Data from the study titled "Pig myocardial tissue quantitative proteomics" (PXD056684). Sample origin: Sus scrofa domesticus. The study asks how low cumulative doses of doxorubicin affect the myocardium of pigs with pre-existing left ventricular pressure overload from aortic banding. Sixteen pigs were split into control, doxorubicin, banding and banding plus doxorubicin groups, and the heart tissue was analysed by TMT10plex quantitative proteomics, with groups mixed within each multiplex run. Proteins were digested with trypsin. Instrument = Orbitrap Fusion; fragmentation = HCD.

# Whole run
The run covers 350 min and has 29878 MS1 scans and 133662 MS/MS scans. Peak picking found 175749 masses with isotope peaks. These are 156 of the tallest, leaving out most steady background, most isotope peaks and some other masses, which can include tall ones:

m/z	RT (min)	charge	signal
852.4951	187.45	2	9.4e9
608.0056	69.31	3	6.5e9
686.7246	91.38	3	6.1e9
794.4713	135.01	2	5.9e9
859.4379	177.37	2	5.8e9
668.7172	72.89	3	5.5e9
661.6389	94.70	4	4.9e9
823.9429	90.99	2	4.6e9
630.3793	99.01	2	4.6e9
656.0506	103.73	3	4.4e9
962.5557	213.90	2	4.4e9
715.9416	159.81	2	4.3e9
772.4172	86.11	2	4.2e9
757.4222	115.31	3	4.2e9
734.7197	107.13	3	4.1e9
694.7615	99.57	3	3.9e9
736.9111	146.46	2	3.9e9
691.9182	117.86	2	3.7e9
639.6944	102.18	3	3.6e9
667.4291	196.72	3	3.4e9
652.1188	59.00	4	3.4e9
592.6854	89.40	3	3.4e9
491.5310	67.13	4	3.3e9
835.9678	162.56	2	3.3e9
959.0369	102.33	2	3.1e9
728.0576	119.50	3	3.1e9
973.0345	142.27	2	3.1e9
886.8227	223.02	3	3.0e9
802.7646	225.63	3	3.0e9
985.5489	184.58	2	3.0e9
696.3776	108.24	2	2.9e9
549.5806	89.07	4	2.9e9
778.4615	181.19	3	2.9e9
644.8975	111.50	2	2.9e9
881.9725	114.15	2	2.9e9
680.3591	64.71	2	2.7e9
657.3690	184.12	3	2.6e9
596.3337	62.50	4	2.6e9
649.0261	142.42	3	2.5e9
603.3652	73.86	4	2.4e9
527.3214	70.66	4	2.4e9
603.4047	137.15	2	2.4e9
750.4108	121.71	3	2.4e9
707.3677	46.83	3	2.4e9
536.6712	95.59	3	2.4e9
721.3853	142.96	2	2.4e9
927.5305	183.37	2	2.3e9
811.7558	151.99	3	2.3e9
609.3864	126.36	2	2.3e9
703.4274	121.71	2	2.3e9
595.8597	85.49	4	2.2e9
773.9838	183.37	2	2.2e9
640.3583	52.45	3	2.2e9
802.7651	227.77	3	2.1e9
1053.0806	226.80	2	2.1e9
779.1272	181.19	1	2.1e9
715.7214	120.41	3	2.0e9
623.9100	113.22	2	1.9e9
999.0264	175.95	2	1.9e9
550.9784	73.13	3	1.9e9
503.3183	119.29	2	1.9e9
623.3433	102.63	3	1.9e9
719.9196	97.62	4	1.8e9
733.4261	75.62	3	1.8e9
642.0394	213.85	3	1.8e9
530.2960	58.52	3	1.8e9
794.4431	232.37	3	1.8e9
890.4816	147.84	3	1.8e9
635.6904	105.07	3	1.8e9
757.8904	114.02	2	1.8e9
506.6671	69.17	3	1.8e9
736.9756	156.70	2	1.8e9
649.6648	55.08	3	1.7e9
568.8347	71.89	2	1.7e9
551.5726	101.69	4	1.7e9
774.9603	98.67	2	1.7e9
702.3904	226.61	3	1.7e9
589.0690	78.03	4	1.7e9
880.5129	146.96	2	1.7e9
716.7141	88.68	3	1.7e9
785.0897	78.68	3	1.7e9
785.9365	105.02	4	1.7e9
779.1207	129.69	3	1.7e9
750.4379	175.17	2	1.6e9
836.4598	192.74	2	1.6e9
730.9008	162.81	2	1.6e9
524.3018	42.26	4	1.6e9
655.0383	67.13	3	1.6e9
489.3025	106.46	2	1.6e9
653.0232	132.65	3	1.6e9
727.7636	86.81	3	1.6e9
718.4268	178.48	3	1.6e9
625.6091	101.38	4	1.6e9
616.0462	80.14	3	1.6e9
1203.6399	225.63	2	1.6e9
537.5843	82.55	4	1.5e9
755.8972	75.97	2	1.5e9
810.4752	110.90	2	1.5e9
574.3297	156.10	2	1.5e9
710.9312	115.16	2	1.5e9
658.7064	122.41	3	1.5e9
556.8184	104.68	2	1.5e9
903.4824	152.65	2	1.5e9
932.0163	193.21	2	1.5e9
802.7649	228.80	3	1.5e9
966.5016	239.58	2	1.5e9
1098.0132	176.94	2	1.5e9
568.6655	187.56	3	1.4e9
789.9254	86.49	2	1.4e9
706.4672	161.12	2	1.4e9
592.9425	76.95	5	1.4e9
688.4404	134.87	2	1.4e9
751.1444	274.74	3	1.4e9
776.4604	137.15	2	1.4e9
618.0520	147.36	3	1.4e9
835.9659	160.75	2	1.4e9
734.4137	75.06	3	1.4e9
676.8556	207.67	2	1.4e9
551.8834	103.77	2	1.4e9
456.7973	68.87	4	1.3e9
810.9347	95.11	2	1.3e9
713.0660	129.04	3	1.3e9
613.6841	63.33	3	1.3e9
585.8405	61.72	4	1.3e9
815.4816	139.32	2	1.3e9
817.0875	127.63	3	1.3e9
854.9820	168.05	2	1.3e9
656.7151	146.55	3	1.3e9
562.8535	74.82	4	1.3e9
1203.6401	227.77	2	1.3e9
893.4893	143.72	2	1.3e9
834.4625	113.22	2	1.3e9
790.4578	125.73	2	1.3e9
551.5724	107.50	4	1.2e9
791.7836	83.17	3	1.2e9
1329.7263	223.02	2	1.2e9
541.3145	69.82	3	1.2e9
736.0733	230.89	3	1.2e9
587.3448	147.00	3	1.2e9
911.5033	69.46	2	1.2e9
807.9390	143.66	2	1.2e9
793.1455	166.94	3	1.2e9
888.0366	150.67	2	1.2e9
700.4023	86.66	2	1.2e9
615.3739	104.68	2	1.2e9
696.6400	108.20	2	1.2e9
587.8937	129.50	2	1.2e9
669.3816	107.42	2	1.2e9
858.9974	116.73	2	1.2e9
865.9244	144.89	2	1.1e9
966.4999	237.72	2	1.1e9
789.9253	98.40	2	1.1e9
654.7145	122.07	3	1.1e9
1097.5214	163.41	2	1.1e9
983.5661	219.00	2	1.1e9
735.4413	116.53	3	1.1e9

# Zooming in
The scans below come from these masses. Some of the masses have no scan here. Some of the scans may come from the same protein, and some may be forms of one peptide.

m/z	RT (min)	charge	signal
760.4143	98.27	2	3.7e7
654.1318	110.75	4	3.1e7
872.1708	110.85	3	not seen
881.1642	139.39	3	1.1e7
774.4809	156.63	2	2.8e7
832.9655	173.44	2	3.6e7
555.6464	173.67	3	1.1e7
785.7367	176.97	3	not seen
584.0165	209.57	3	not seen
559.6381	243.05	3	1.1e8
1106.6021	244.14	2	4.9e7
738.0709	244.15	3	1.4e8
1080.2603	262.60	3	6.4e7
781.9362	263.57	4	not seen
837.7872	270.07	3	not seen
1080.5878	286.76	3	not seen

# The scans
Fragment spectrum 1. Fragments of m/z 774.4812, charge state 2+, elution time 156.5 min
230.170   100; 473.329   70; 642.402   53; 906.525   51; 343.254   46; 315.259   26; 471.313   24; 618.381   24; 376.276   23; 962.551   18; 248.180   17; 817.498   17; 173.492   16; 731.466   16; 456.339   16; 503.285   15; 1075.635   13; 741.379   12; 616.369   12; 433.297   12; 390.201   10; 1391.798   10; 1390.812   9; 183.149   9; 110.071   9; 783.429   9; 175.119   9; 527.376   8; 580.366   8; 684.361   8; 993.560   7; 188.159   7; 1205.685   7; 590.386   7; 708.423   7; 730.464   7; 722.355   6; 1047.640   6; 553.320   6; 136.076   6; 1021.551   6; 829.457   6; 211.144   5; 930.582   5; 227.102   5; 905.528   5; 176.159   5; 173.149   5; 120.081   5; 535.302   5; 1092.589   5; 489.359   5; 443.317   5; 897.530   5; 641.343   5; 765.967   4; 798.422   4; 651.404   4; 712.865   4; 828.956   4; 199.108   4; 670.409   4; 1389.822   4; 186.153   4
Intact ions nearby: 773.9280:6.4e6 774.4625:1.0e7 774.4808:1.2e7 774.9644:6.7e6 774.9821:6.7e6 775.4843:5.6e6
Fragment ions: y1 = 376.276, y2 = 473.329, y5 = 730.464, y6 = 817.498, y7 = 930.582, b1 = 343.254, b2 = 471.313, b3 = 618.381, b4 = 731.466, b6 = 905.528, b7 = 962.551, b8 = 1075.635, a1 = 315.259, a2 = 443.317, a3 = 590.386, a8 = 1047.640, precursor-NH3²⁺ = 765.967, F immonium = 120.081, intact tag = 230.170
Putative peptide: [+229.1629]-LQFISSGLPK[+229.1629] (very strong)
Protein: Aconitate hydratase, mitochondrial (ACO2, P16276)

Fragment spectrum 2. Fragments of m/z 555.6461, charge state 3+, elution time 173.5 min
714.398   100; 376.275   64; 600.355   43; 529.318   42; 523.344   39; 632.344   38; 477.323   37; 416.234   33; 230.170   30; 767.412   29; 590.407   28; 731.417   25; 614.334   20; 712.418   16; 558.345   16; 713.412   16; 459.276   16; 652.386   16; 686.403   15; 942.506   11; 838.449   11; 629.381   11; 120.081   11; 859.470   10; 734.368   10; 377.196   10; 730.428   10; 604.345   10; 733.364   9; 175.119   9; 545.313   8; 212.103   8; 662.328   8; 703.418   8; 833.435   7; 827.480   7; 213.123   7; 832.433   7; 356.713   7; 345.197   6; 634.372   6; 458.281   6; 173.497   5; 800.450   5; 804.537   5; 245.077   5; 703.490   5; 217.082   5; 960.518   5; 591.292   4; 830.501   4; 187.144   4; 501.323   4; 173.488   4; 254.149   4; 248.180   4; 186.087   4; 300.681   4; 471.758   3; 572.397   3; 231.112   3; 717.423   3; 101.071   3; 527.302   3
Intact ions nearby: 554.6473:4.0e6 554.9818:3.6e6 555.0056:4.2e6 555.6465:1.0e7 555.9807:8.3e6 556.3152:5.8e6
Fragment ions: y1 = 376.275, y2 = 523.344, y3 = 652.386, y4 = 767.412, y5 = 838.449, b2 = 416.234, b3 = 529.318, b4 = 600.355, b5 = 714.398, b6 = 827.480, y3-H2O = 634.372, a3 = 501.323, a5 = 686.403, AN internal = 186.087, DE-CO internal = 217.082, DE internal = 245.077, F immonium = 120.081, intact tag = 230.170
Putative peptide: [+229.1629]-ADIANLADEFK[+229.1629] (very strong)
Protein: Aconitate hydratase, mitochondrial (ACO2, P16276)
Looks chimeric with: [+229.1629]-DLSSVQTLLTK[+229.1629] [z=3] - b2 = 458.281, y2 = 477.323, b3 = 545.313, y3 = 590.407, b4 = 632.344, y4 = 703.490, b5 = 731.417, y5 = 804.537, b6 = 859.470, b7 = 960.518

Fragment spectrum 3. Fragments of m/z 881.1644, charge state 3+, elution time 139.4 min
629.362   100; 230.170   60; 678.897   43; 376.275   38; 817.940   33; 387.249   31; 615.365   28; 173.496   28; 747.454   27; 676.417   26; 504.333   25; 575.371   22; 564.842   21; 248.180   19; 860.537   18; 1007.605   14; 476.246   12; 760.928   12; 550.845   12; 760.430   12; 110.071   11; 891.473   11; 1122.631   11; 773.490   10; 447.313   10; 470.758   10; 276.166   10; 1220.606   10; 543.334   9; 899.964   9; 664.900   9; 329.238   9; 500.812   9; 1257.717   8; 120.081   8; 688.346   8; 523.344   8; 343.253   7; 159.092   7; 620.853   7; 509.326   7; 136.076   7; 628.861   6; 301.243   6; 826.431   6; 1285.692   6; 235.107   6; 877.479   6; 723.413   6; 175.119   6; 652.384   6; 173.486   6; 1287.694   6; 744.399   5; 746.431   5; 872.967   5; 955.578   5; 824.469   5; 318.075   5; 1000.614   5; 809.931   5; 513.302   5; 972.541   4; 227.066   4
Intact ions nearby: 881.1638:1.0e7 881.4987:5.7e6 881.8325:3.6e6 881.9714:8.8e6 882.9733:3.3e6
Fragment ions: y1 = 376.275, y2 = 447.313, y3 = 504.333, y4 = 575.371, y5 = 676.417, y6 = 747.454, y7 = 860.537, y8 = 1007.605, y9 = 1122.631, y10 = 1285.692, b3 = 773.490, b3²⁺ = 387.249, b5 = 1000.614, b5²⁺ = 500.812, b6²⁺ = 564.842, b7 = 1257.717, b7²⁺ = 629.362, b8²⁺ = 678.897, b9²⁺ = 760.430, b10²⁺ = 817.940, b11²⁺ = 891.473, b7-NH3²⁺ = 620.853, F immonium = 120.081, Y immonium = 136.076, intact tag = 230.170, b9²⁺+i = 760.928
Putative peptide: [+229.1629]-AK[+229.1629]DINQEVYN[+0.9840]FLATAGAK[+229.1629] (very strong)
Protein: Aconitate hydratase, mitochondrial (ACO2, P16276)

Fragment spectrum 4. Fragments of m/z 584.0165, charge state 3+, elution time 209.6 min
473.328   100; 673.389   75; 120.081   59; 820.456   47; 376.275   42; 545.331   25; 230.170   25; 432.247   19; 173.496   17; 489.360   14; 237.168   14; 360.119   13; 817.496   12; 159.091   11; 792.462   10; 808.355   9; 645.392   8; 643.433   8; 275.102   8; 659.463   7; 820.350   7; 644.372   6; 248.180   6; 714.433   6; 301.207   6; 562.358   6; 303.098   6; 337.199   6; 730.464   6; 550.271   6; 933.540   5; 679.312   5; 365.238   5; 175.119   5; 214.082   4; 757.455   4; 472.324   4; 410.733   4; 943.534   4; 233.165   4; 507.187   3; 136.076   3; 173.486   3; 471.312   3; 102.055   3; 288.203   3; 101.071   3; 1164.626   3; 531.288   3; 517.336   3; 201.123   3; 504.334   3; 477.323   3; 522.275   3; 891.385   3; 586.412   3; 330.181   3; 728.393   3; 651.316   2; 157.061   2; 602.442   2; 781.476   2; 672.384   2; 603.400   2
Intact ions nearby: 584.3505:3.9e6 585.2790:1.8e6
Against scan 1, this peptide measures about 202.08 Da heavier. Shared peaks include scan 1's y1, y2, y5 and y6. Moved by the same mass: scan 1's b1 to 545.331 (b3 here), b2 to 673.389 (b4 here), b3 to 820.456 (b5 here), b4 to 933.540 (b6 here), b7 to 1164.626 (b9 here).
Fragment ions: y1 = 376.275, y2 = 473.328, y2²⁺ = 237.168, y3 = 586.412, y4 = 643.433, y5 = 730.464, y6 = 817.496, b1 = 301.207, b2 = 432.247, b3 = 545.331, b4 = 673.389, b5 = 820.456, b6 = 933.540, b9 = 1164.626, a3 = 517.336, a4 = 645.392, a5 = 792.462, IS internal = 201.123, Q immonium = 101.071, F immonium = 120.081, intact tag = 230.170
Putative peptide: [+229.1629]-AMLQFISSGLPK[+229.1629] (very strong)
Protein: Aconitate hydratase, mitochondrial (ACO2, P16276)

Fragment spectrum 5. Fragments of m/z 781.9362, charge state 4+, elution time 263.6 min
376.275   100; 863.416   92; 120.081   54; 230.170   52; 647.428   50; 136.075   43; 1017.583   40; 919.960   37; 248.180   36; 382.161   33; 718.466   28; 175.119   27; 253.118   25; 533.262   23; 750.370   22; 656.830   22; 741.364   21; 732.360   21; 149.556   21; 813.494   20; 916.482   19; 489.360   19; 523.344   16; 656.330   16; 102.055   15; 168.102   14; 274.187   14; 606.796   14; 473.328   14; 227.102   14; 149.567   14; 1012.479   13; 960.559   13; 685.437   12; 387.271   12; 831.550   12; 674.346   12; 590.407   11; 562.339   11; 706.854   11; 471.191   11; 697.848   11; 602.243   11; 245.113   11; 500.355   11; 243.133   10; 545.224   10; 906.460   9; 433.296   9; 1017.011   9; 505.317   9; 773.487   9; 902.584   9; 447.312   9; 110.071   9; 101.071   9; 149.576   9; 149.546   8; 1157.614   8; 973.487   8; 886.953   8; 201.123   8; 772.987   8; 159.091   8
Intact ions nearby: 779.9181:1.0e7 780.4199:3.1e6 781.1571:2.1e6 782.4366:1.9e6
Fragment ions: y1 = 376.275, y2 = 489.360, y3 = 590.407, y4 = 647.428, y5 = 718.466, y6 = 831.550, y7 = 902.584, b8²⁺ = 533.262, b9²⁺ = 606.796, b10²⁺ = 656.330, b11²⁺ = 706.854, b12²⁺ = 750.370, b14²⁺ = 863.416, b15²⁺ = 919.960, b11-H2O²⁺ = 697.848, b12-H2O²⁺ = 741.364, VT internal = 201.123, PE internal = 227.102, EI internal = 243.133, E immonium = 102.055, H immonium = 110.071, F immonium = 120.081, intact tag = 230.170, b10²⁺+i = 656.830
Putative peptide: [+229.1629]-DANPETHAFVTSPEIVTALAIAGTLK[+229.1629] (very strong)
Protein: Aconitate hydratase, mitochondrial (ACO2, P16276)

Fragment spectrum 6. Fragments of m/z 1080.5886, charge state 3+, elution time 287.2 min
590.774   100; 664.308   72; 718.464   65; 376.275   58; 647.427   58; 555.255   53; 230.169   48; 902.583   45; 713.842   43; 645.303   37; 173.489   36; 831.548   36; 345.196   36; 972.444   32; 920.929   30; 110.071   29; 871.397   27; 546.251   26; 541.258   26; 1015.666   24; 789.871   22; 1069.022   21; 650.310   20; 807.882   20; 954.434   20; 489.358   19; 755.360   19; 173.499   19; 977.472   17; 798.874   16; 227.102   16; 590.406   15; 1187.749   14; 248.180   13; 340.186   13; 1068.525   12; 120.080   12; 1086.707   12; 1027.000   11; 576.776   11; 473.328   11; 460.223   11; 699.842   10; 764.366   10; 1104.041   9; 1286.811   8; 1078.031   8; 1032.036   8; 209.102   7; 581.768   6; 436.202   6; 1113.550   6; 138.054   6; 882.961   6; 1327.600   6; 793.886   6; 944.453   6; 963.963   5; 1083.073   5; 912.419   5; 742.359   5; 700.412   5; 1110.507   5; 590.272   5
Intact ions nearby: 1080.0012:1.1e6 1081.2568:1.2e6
Against scan 5, this peptide measures about 115.03 Da heavier. The peaks in common include scan 5's y1, y2, y3, y4, y5, y6 and y7. Moved by the same mass, divided by the ion's charge: scan 5's b8²⁺ to 590.774 (b9²⁺ here), b9²⁺ to 664.308 (b10²⁺ here), b10²⁺ to 713.842 (b11²⁺ here), b11²⁺ to 764.366 (b12²⁺ here), b12²⁺ to 807.882 (b13²⁺ here).
Fragment ions: y1 = 376.275, y2 = 489.358, y3 = 590.406, y4 = 647.427, y5 = 718.464, y6 = 831.548, y7 = 902.583, y8 = 1015.666, y9 = 1086.707, y10 = 1187.749, y11 = 1286.811, b1 = 345.196, b2 = 460.223, b4 = 645.303, b5 = 742.359, b6 = 871.397, b7 = 972.444, b8²⁺ = 555.255, b9²⁺ = 590.774, b10 = 1327.600, b10²⁺ = 664.308, b11²⁺ = 713.842, b12²⁺ = 764.366, b13²⁺ = 807.882, b15²⁺ = 920.929, b16²⁺ = 977.472, b17²⁺ = 1027.000, b7-H2O = 954.434, b8-H2O²⁺ = 546.251, b9-H2O²⁺ = 581.768, b12-H2O²⁺ = 755.360, b13-H2O²⁺ = 798.874, b15-NH3²⁺ = 912.419, b18-H2O²⁺ = 1068.525, b18-NH3²⁺ = 1069.022, b19-H2O²⁺ = 1104.041, a7 = 944.453, HA internal = 209.102, PE internal = 227.102, PEI internal = 340.186, H immonium = 110.071, F immonium = 120.080, intact tag = 230.169
Putative peptide: [+229.1629]-N[+0.9840]DANPETHAFVTSPEIVTALAIAGTLK[+229.1629] (very strong)
Protein: Aconitate hydratase, mitochondrial (ACO2, P16276)

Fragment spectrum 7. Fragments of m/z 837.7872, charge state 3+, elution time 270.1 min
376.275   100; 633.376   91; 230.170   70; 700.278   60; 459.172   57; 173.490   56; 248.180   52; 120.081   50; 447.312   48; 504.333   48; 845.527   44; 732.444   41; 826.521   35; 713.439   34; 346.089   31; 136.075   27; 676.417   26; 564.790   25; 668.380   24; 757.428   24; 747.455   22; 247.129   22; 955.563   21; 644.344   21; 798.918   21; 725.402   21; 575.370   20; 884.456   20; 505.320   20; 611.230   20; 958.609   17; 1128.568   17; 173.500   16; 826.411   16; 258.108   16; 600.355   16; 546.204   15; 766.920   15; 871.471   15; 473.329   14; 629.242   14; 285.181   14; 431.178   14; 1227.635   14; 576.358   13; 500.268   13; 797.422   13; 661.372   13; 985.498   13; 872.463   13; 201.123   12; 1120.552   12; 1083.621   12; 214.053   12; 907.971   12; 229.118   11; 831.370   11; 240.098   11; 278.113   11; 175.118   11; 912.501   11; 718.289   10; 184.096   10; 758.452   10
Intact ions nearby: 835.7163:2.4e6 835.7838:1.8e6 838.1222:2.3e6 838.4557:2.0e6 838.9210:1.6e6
Compared with scan 3, this peptide measures about 130.13 Da lighter. Recurring here: that scan's y1, y2, y3, y4, y5 and y6. Moved by the same mass, divided by the ion's charge: that scan's b11²⁺ to 826.411.
Fragment ions: y1 = 376.275, y2 = 447.312, y3 = 504.333, y4 = 575.370, y5 = 676.417, y6 = 747.455, b3 = 644.344, b4 = 757.428, b5 = 871.471, b6²⁺ = 500.268, b7 = 1128.568, b7²⁺ = 564.790, b8 = 1227.635, b11²⁺ = 826.411, F immonium = 120.081, Y immonium = 136.075, intact tag = 230.170
Putative peptide: [+229.1629]-AK[+100.0160]DINQEVYNFLATAGAK[+229.1629] (strong)
Protein: Aconitate hydratase, mitochondrial (ACO2, P16276)

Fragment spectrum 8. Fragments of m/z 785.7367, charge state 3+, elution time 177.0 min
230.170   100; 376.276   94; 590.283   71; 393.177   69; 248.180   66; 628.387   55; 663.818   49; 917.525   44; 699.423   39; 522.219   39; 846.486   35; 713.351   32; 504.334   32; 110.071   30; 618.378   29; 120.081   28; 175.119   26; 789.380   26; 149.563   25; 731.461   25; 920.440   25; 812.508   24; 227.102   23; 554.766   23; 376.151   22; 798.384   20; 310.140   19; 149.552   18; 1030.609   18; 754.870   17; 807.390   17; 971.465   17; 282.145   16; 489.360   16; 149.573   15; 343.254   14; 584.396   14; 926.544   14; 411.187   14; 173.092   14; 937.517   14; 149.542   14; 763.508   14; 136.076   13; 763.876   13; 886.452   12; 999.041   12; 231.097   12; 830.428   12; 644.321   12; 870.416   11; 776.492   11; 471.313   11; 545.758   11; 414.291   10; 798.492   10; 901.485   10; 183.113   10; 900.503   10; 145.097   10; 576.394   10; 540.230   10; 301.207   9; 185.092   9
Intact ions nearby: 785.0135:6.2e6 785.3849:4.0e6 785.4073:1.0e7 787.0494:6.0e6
Fragment ions: b4 = 644.321, b6 = 870.416, b7 = 971.465, b8²⁺ = 554.766, b9²⁺ = 590.283, b10²⁺ = 663.818, b11²⁺ = 713.351, b12²⁺ = 763.876, b13²⁺ = 807.390, b15²⁺ = 920.440, b8-H2O²⁺ = 545.758, b12-H2O²⁺ = 754.870, b13-H2O²⁺ = 798.384, H immonium = 110.071, F immonium = 120.081, intact tag = 230.170
Putative peptide: [+229.1629]-NDANPETHAFVTSPEIVTAL (very strong)
Protein: Aconitate hydratase, mitochondrial (ACO2, P16276)

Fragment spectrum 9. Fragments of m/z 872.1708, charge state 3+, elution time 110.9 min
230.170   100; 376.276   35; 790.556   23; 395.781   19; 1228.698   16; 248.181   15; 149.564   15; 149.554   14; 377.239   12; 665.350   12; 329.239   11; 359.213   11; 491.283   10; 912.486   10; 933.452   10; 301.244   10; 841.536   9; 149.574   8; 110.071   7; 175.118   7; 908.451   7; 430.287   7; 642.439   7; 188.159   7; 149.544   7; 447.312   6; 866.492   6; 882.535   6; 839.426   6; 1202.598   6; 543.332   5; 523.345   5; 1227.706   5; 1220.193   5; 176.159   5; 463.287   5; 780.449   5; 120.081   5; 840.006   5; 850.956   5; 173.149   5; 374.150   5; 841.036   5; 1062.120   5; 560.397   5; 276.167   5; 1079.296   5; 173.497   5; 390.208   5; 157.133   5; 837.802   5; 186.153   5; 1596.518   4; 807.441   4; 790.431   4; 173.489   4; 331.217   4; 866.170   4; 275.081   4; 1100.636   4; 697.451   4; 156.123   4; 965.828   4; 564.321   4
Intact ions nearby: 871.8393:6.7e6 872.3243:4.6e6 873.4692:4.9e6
Fragment ions: y1 = 376.276, y3 = 790.556, y3²⁺ = 395.781, y9²⁺ = 841.036, y13²⁺ = 1062.120, b1 = 377.239, b2 = 491.283, b6 = 933.452, b12²⁺ = 912.486, a2 = 463.287, precursor-NH3³⁺ = 866.170, F immonium = 120.081, intact tag = 230.170, y9²⁺+i = 841.536
Putative peptide: [+229.1629]-FNPETDFLTGK[+229.1629]DGK[+229.1629]K[+229.1629] picked at isotope +1 (weak)
Protein: Aconitate hydratase, mitochondrial (ACO2, P16276), if the peptide is right

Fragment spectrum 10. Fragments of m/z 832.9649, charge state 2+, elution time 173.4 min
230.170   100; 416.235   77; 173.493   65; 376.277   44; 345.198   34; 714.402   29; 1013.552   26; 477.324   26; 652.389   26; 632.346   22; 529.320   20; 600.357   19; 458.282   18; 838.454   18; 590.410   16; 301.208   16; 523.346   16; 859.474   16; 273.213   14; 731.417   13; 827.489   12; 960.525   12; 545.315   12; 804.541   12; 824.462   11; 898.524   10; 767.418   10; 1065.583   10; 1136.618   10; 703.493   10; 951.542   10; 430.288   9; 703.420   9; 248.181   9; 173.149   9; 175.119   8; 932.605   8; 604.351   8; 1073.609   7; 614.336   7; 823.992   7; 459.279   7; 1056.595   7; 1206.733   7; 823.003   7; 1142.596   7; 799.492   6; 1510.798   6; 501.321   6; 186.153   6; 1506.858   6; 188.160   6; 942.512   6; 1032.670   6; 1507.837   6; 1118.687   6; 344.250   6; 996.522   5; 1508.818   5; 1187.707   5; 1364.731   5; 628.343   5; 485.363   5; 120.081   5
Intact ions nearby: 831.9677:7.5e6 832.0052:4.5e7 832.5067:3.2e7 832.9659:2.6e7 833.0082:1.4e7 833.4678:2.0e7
Same neutral mass as scan 2, at another charge and at about the same time. The peaks in common include that scan's b4, b5, b6, y1, y2, y3, y4 and y5.
Fragment ions: y1 = 376.277, y2 = 523.346, y3 = 652.389, y4 = 767.418, y5 = 838.454, y6 = 951.542, y7 = 1065.583, y8 = 1136.618, y10 = 1364.731, b1 = 301.208, b2 = 416.235, b3 = 529.320, b4 = 600.357, b5 = 714.402, b6 = 827.489, b7 = 898.524, b8 = 1013.552, b9 = 1142.596, b8-NH3 = 996.522, a1 = 273.213, a3 = 501.321, a6 = 799.492, precursor-NH3²⁺ = 824.462, F immonium = 120.081, intact tag = 230.170
Putative peptide: [+229.1629]-ADIANLADEFK[+229.1629] (very strong)
Protein: Aconitate hydratase, mitochondrial (ACO2, P16276)
Looks chimeric with: [+229.1629]-DLSSVQTLLTK[+229.1629] [z=2] - b2 = 458.282, y2 = 477.324, b3 = 545.315, y3 = 590.410, b4 = 632.346, y4 = 703.493, b5 = 731.417, y5 = 804.541, b6 = 859.474, y6 = 932.605, b7 = 960.525, b8 = 1073.609

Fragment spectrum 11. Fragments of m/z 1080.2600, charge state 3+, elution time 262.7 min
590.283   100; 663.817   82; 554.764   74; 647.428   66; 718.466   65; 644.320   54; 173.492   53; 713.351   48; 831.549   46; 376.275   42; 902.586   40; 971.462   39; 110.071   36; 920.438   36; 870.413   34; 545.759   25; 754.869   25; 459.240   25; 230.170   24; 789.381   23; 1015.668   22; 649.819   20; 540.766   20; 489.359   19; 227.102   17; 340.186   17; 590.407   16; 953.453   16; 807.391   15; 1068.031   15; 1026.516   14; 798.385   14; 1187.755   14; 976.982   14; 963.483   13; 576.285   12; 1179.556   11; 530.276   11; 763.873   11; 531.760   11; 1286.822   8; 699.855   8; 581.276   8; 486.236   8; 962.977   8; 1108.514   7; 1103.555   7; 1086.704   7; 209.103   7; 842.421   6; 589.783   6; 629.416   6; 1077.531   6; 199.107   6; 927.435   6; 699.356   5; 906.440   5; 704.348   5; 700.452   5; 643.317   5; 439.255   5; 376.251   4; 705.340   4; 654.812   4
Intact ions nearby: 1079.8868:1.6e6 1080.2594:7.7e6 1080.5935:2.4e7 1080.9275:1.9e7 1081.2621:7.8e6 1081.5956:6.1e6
Compared with scan 6, this peptide measures about 0.99 Da lighter. The peaks in common include that scan's y4, y5, y6, y7, y8, y9, y10 and y11. Shifted by that mass, divided by the ion's charge: that scan's b2 to 459.240, b4 to 644.320, b6 to 870.413, b7 to 971.462, b8²⁺ to 554.764.
Fragment ions: y1 = 376.275, y2 = 489.359, y3 = 590.407, y4 = 647.428, y5 = 718.466, y6 = 831.549, y7 = 902.586, y8 = 1015.668, y9 = 1086.704, y10 = 1187.755, y11 = 1286.822, y12²⁺ = 700.452, b2 = 459.240, b3 = 530.276, b4 = 644.320, b6 = 870.413, b7 = 971.462, b8 = 1108.514, b8²⁺ = 554.764, b9 = 1179.556, b9²⁺ = 590.283, b10²⁺ = 663.817, b11²⁺ = 713.351, b12²⁺ = 763.873, b13²⁺ = 807.391, b15²⁺ = 920.438, b16²⁺ = 976.982, b17²⁺ = 1026.516, y4-H2O = 629.416, b7-H2O = 953.453, b8-H2O²⁺ = 545.759, b9-H2O²⁺ = 581.276, b10-H2O²⁺ = 654.812, b11-H2O²⁺ = 704.348, b12-H2O²⁺ = 754.869, b13-H2O²⁺ = 798.385, b18-H2O²⁺ = 1068.031, b19-H2O²⁺ = 1103.555, a6 = 842.421, PE-CO internal = 199.107, HA internal = 209.103, PE internal = 227.102, PEI internal = 340.186, PEIV internal = 439.255, H immonium = 110.071, intact tag = 230.170
Putative peptide: [+229.1629]-NDANPETHAFVTSPEIVTALAIAGTLK[+229.1629] (very strong)
Protein: Aconitate hydratase, mitochondrial (ACO2, P16276)

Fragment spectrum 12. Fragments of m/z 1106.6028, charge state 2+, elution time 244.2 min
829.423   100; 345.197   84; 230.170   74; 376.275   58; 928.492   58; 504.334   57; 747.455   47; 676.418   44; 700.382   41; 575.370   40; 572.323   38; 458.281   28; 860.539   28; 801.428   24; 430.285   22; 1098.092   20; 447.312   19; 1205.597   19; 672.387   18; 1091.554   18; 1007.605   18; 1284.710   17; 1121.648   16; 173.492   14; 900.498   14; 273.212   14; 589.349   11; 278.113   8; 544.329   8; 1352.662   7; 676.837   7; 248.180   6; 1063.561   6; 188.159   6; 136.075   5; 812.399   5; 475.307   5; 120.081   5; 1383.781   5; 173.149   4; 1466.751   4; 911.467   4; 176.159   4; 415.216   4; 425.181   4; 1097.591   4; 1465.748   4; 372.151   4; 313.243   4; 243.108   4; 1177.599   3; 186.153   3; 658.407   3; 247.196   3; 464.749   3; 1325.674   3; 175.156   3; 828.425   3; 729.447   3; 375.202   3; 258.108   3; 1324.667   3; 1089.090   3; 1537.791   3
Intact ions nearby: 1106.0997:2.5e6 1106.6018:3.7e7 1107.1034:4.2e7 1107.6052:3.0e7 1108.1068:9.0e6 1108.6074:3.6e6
Compared with scan 7, this peptide measures about 299.15 Da lighter. The peaks in common include scan 7's y1, y2, y3, y4, y5 and y6. Shifted by that mass: that scan's b3 to 345.197 (b1 here), b4 to 458.281 (b2 here), b5 to 572.323 (b3 here), b7 to 829.423 (b5 here), b8 to 928.492 (b6 here).
Fragment ions: y1 = 376.275, y2 = 447.312, y3 = 504.334, y4 = 575.370, y5 = 676.418, y6 = 747.455, y7 = 860.539, y8 = 1007.605, y9 = 1121.648, y10 = 1284.710, y11 = 1383.781, b1 = 345.197, b2 = 458.281, b3 = 572.323, b4 = 700.382, b5 = 829.423, b6 = 928.492, b7 = 1091.554, b8 = 1205.597, b9 = 1352.662, b10 = 1465.748, y5-H2O = 658.407, y6-H2O = 729.447, b5-NH3 = 812.399, b6-NH3 = 911.467, a2 = 430.285, a3 = 544.329, a4 = 672.387, a5 = 801.428, a6 = 900.498, a7 = 1063.561, a8 = 1177.599, a9 = 1324.667, precursor-H2O²⁺ = 1097.591, precursor-NH3²⁺ = 1098.092, NQ internal = 243.108, QE internal = 258.108, YN internal = 278.113, NQE internal = 372.151, NFL internal = 375.202, YNF internal = 425.181, F immonium = 120.081, Y immonium = 136.075, intact tag = 230.170, a9+i = 1325.674, b10+i = 1466.751
Putative peptide: [+229.1629]-DINQEVYNFLATAGAK[+229.1629] (very strong)
Protein: Aconitate hydratase, mitochondrial (ACO2, P16276)

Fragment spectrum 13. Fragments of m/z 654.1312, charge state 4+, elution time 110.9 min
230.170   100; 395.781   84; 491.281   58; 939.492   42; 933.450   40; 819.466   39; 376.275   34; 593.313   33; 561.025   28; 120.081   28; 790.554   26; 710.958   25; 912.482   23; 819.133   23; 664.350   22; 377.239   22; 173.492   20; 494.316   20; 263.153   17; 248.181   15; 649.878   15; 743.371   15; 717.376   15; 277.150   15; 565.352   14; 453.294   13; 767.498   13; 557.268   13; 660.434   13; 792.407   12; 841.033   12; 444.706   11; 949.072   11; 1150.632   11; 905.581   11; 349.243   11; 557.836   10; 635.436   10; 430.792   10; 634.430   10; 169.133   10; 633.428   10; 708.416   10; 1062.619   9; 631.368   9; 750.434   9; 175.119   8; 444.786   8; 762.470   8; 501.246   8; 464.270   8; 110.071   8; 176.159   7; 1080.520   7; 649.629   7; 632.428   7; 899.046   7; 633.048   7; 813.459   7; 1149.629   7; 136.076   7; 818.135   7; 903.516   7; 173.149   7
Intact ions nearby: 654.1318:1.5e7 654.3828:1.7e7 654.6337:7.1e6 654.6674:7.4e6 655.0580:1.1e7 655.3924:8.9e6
Fragment ions: y1 = 376.275, y3 = 790.554, y3²⁺ = 395.781, y4 = 905.581, y4²⁺ = 453.294, y6²⁺ = 660.434, y7²⁺ = 710.958, y8²⁺ = 767.498, y9²⁺ = 841.033, y9³⁺ = 561.025, y11²⁺ = 949.072, y11³⁺ = 633.048, y13³⁺ = 708.416, b1 = 377.239, b2 = 491.281, b4 = 717.376, b6 = 933.450, b7 = 1080.520, b12²⁺ = 912.482, a1 = 349.243, precursor-H2O⁴⁺ = 649.629, precursor-NH3⁴⁺ = 649.878, F immonium = 120.081, intact tag = 230.170
Putative peptide: [+229.1629]-FNPETDFLTGK[+229.1629]DGK[+229.1629]K[+229.1629] (very strong)
Protein: Aconitate hydratase, mitochondrial (ACO2, P16276)

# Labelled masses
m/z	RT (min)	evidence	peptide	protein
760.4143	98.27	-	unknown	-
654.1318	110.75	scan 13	[+229.1629]-FNPETDFLTGK[+229.1629]DGK[+229.1629]K[+229.1629]	ACO2
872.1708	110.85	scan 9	[+229.1629]-FNPETDFLTGK[+229.1629]DGK[+229.1629]K[+229.1629] picked at isotope +1 (only a guess)	ACO2, if the peptide is right
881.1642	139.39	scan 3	[+229.1629]-AK[+229.1629]DINQEVYN[+0.9840]FLATAGAK[+229.1629]	ACO2
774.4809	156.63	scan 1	[+229.1629]-LQFISSGLPK[+229.1629]	ACO2
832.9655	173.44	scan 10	[+229.1629]-ADIANLADEFK[+229.1629]	ACO2
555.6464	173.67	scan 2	[+229.1629]-ADIANLADEFK[+229.1629]	ACO2
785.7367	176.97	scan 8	[+229.1629]-NDANPETHAFVTSPEIVTAL	ACO2
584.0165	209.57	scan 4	[+229.1629]-AMLQFISSGLPK[+229.1629]	ACO2
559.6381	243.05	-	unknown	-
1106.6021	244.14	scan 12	[+229.1629]-DINQEVYNFLATAGAK[+229.1629]	ACO2
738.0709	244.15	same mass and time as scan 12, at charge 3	[+229.1629]-DINQEVYNFLATAGAK[+229.1629]	ACO2
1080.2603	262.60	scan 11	[+229.1629]-NDANPETHAFVTSPEIVTALAIAGTLK[+229.1629]	ACO2
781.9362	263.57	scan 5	[+229.1629]-DANPETHAFVTSPEIVTALAIAGTLK[+229.1629]	ACO2
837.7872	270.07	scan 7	[+229.1629]-AK[+100.0160]DINQEVYNFLATAGAK[+229.1629]	ACO2
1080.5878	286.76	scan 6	[+229.1629]-N[+0.9840]DANPETHAFVTSPEIVTALAIAGTLK[+229.1629]	ACO2

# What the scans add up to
- Scans 1, 2, 3, 4, 5, 6, 7, 8, 10, 11, 12 and 13: 9 peptides of Aconitate hydratase, mitochondrial (ACO2, P16276). These scans cover residues 106-117, 143-160, 313-323 and 480-521 of its 781 residues. Scan 9 may belong here too.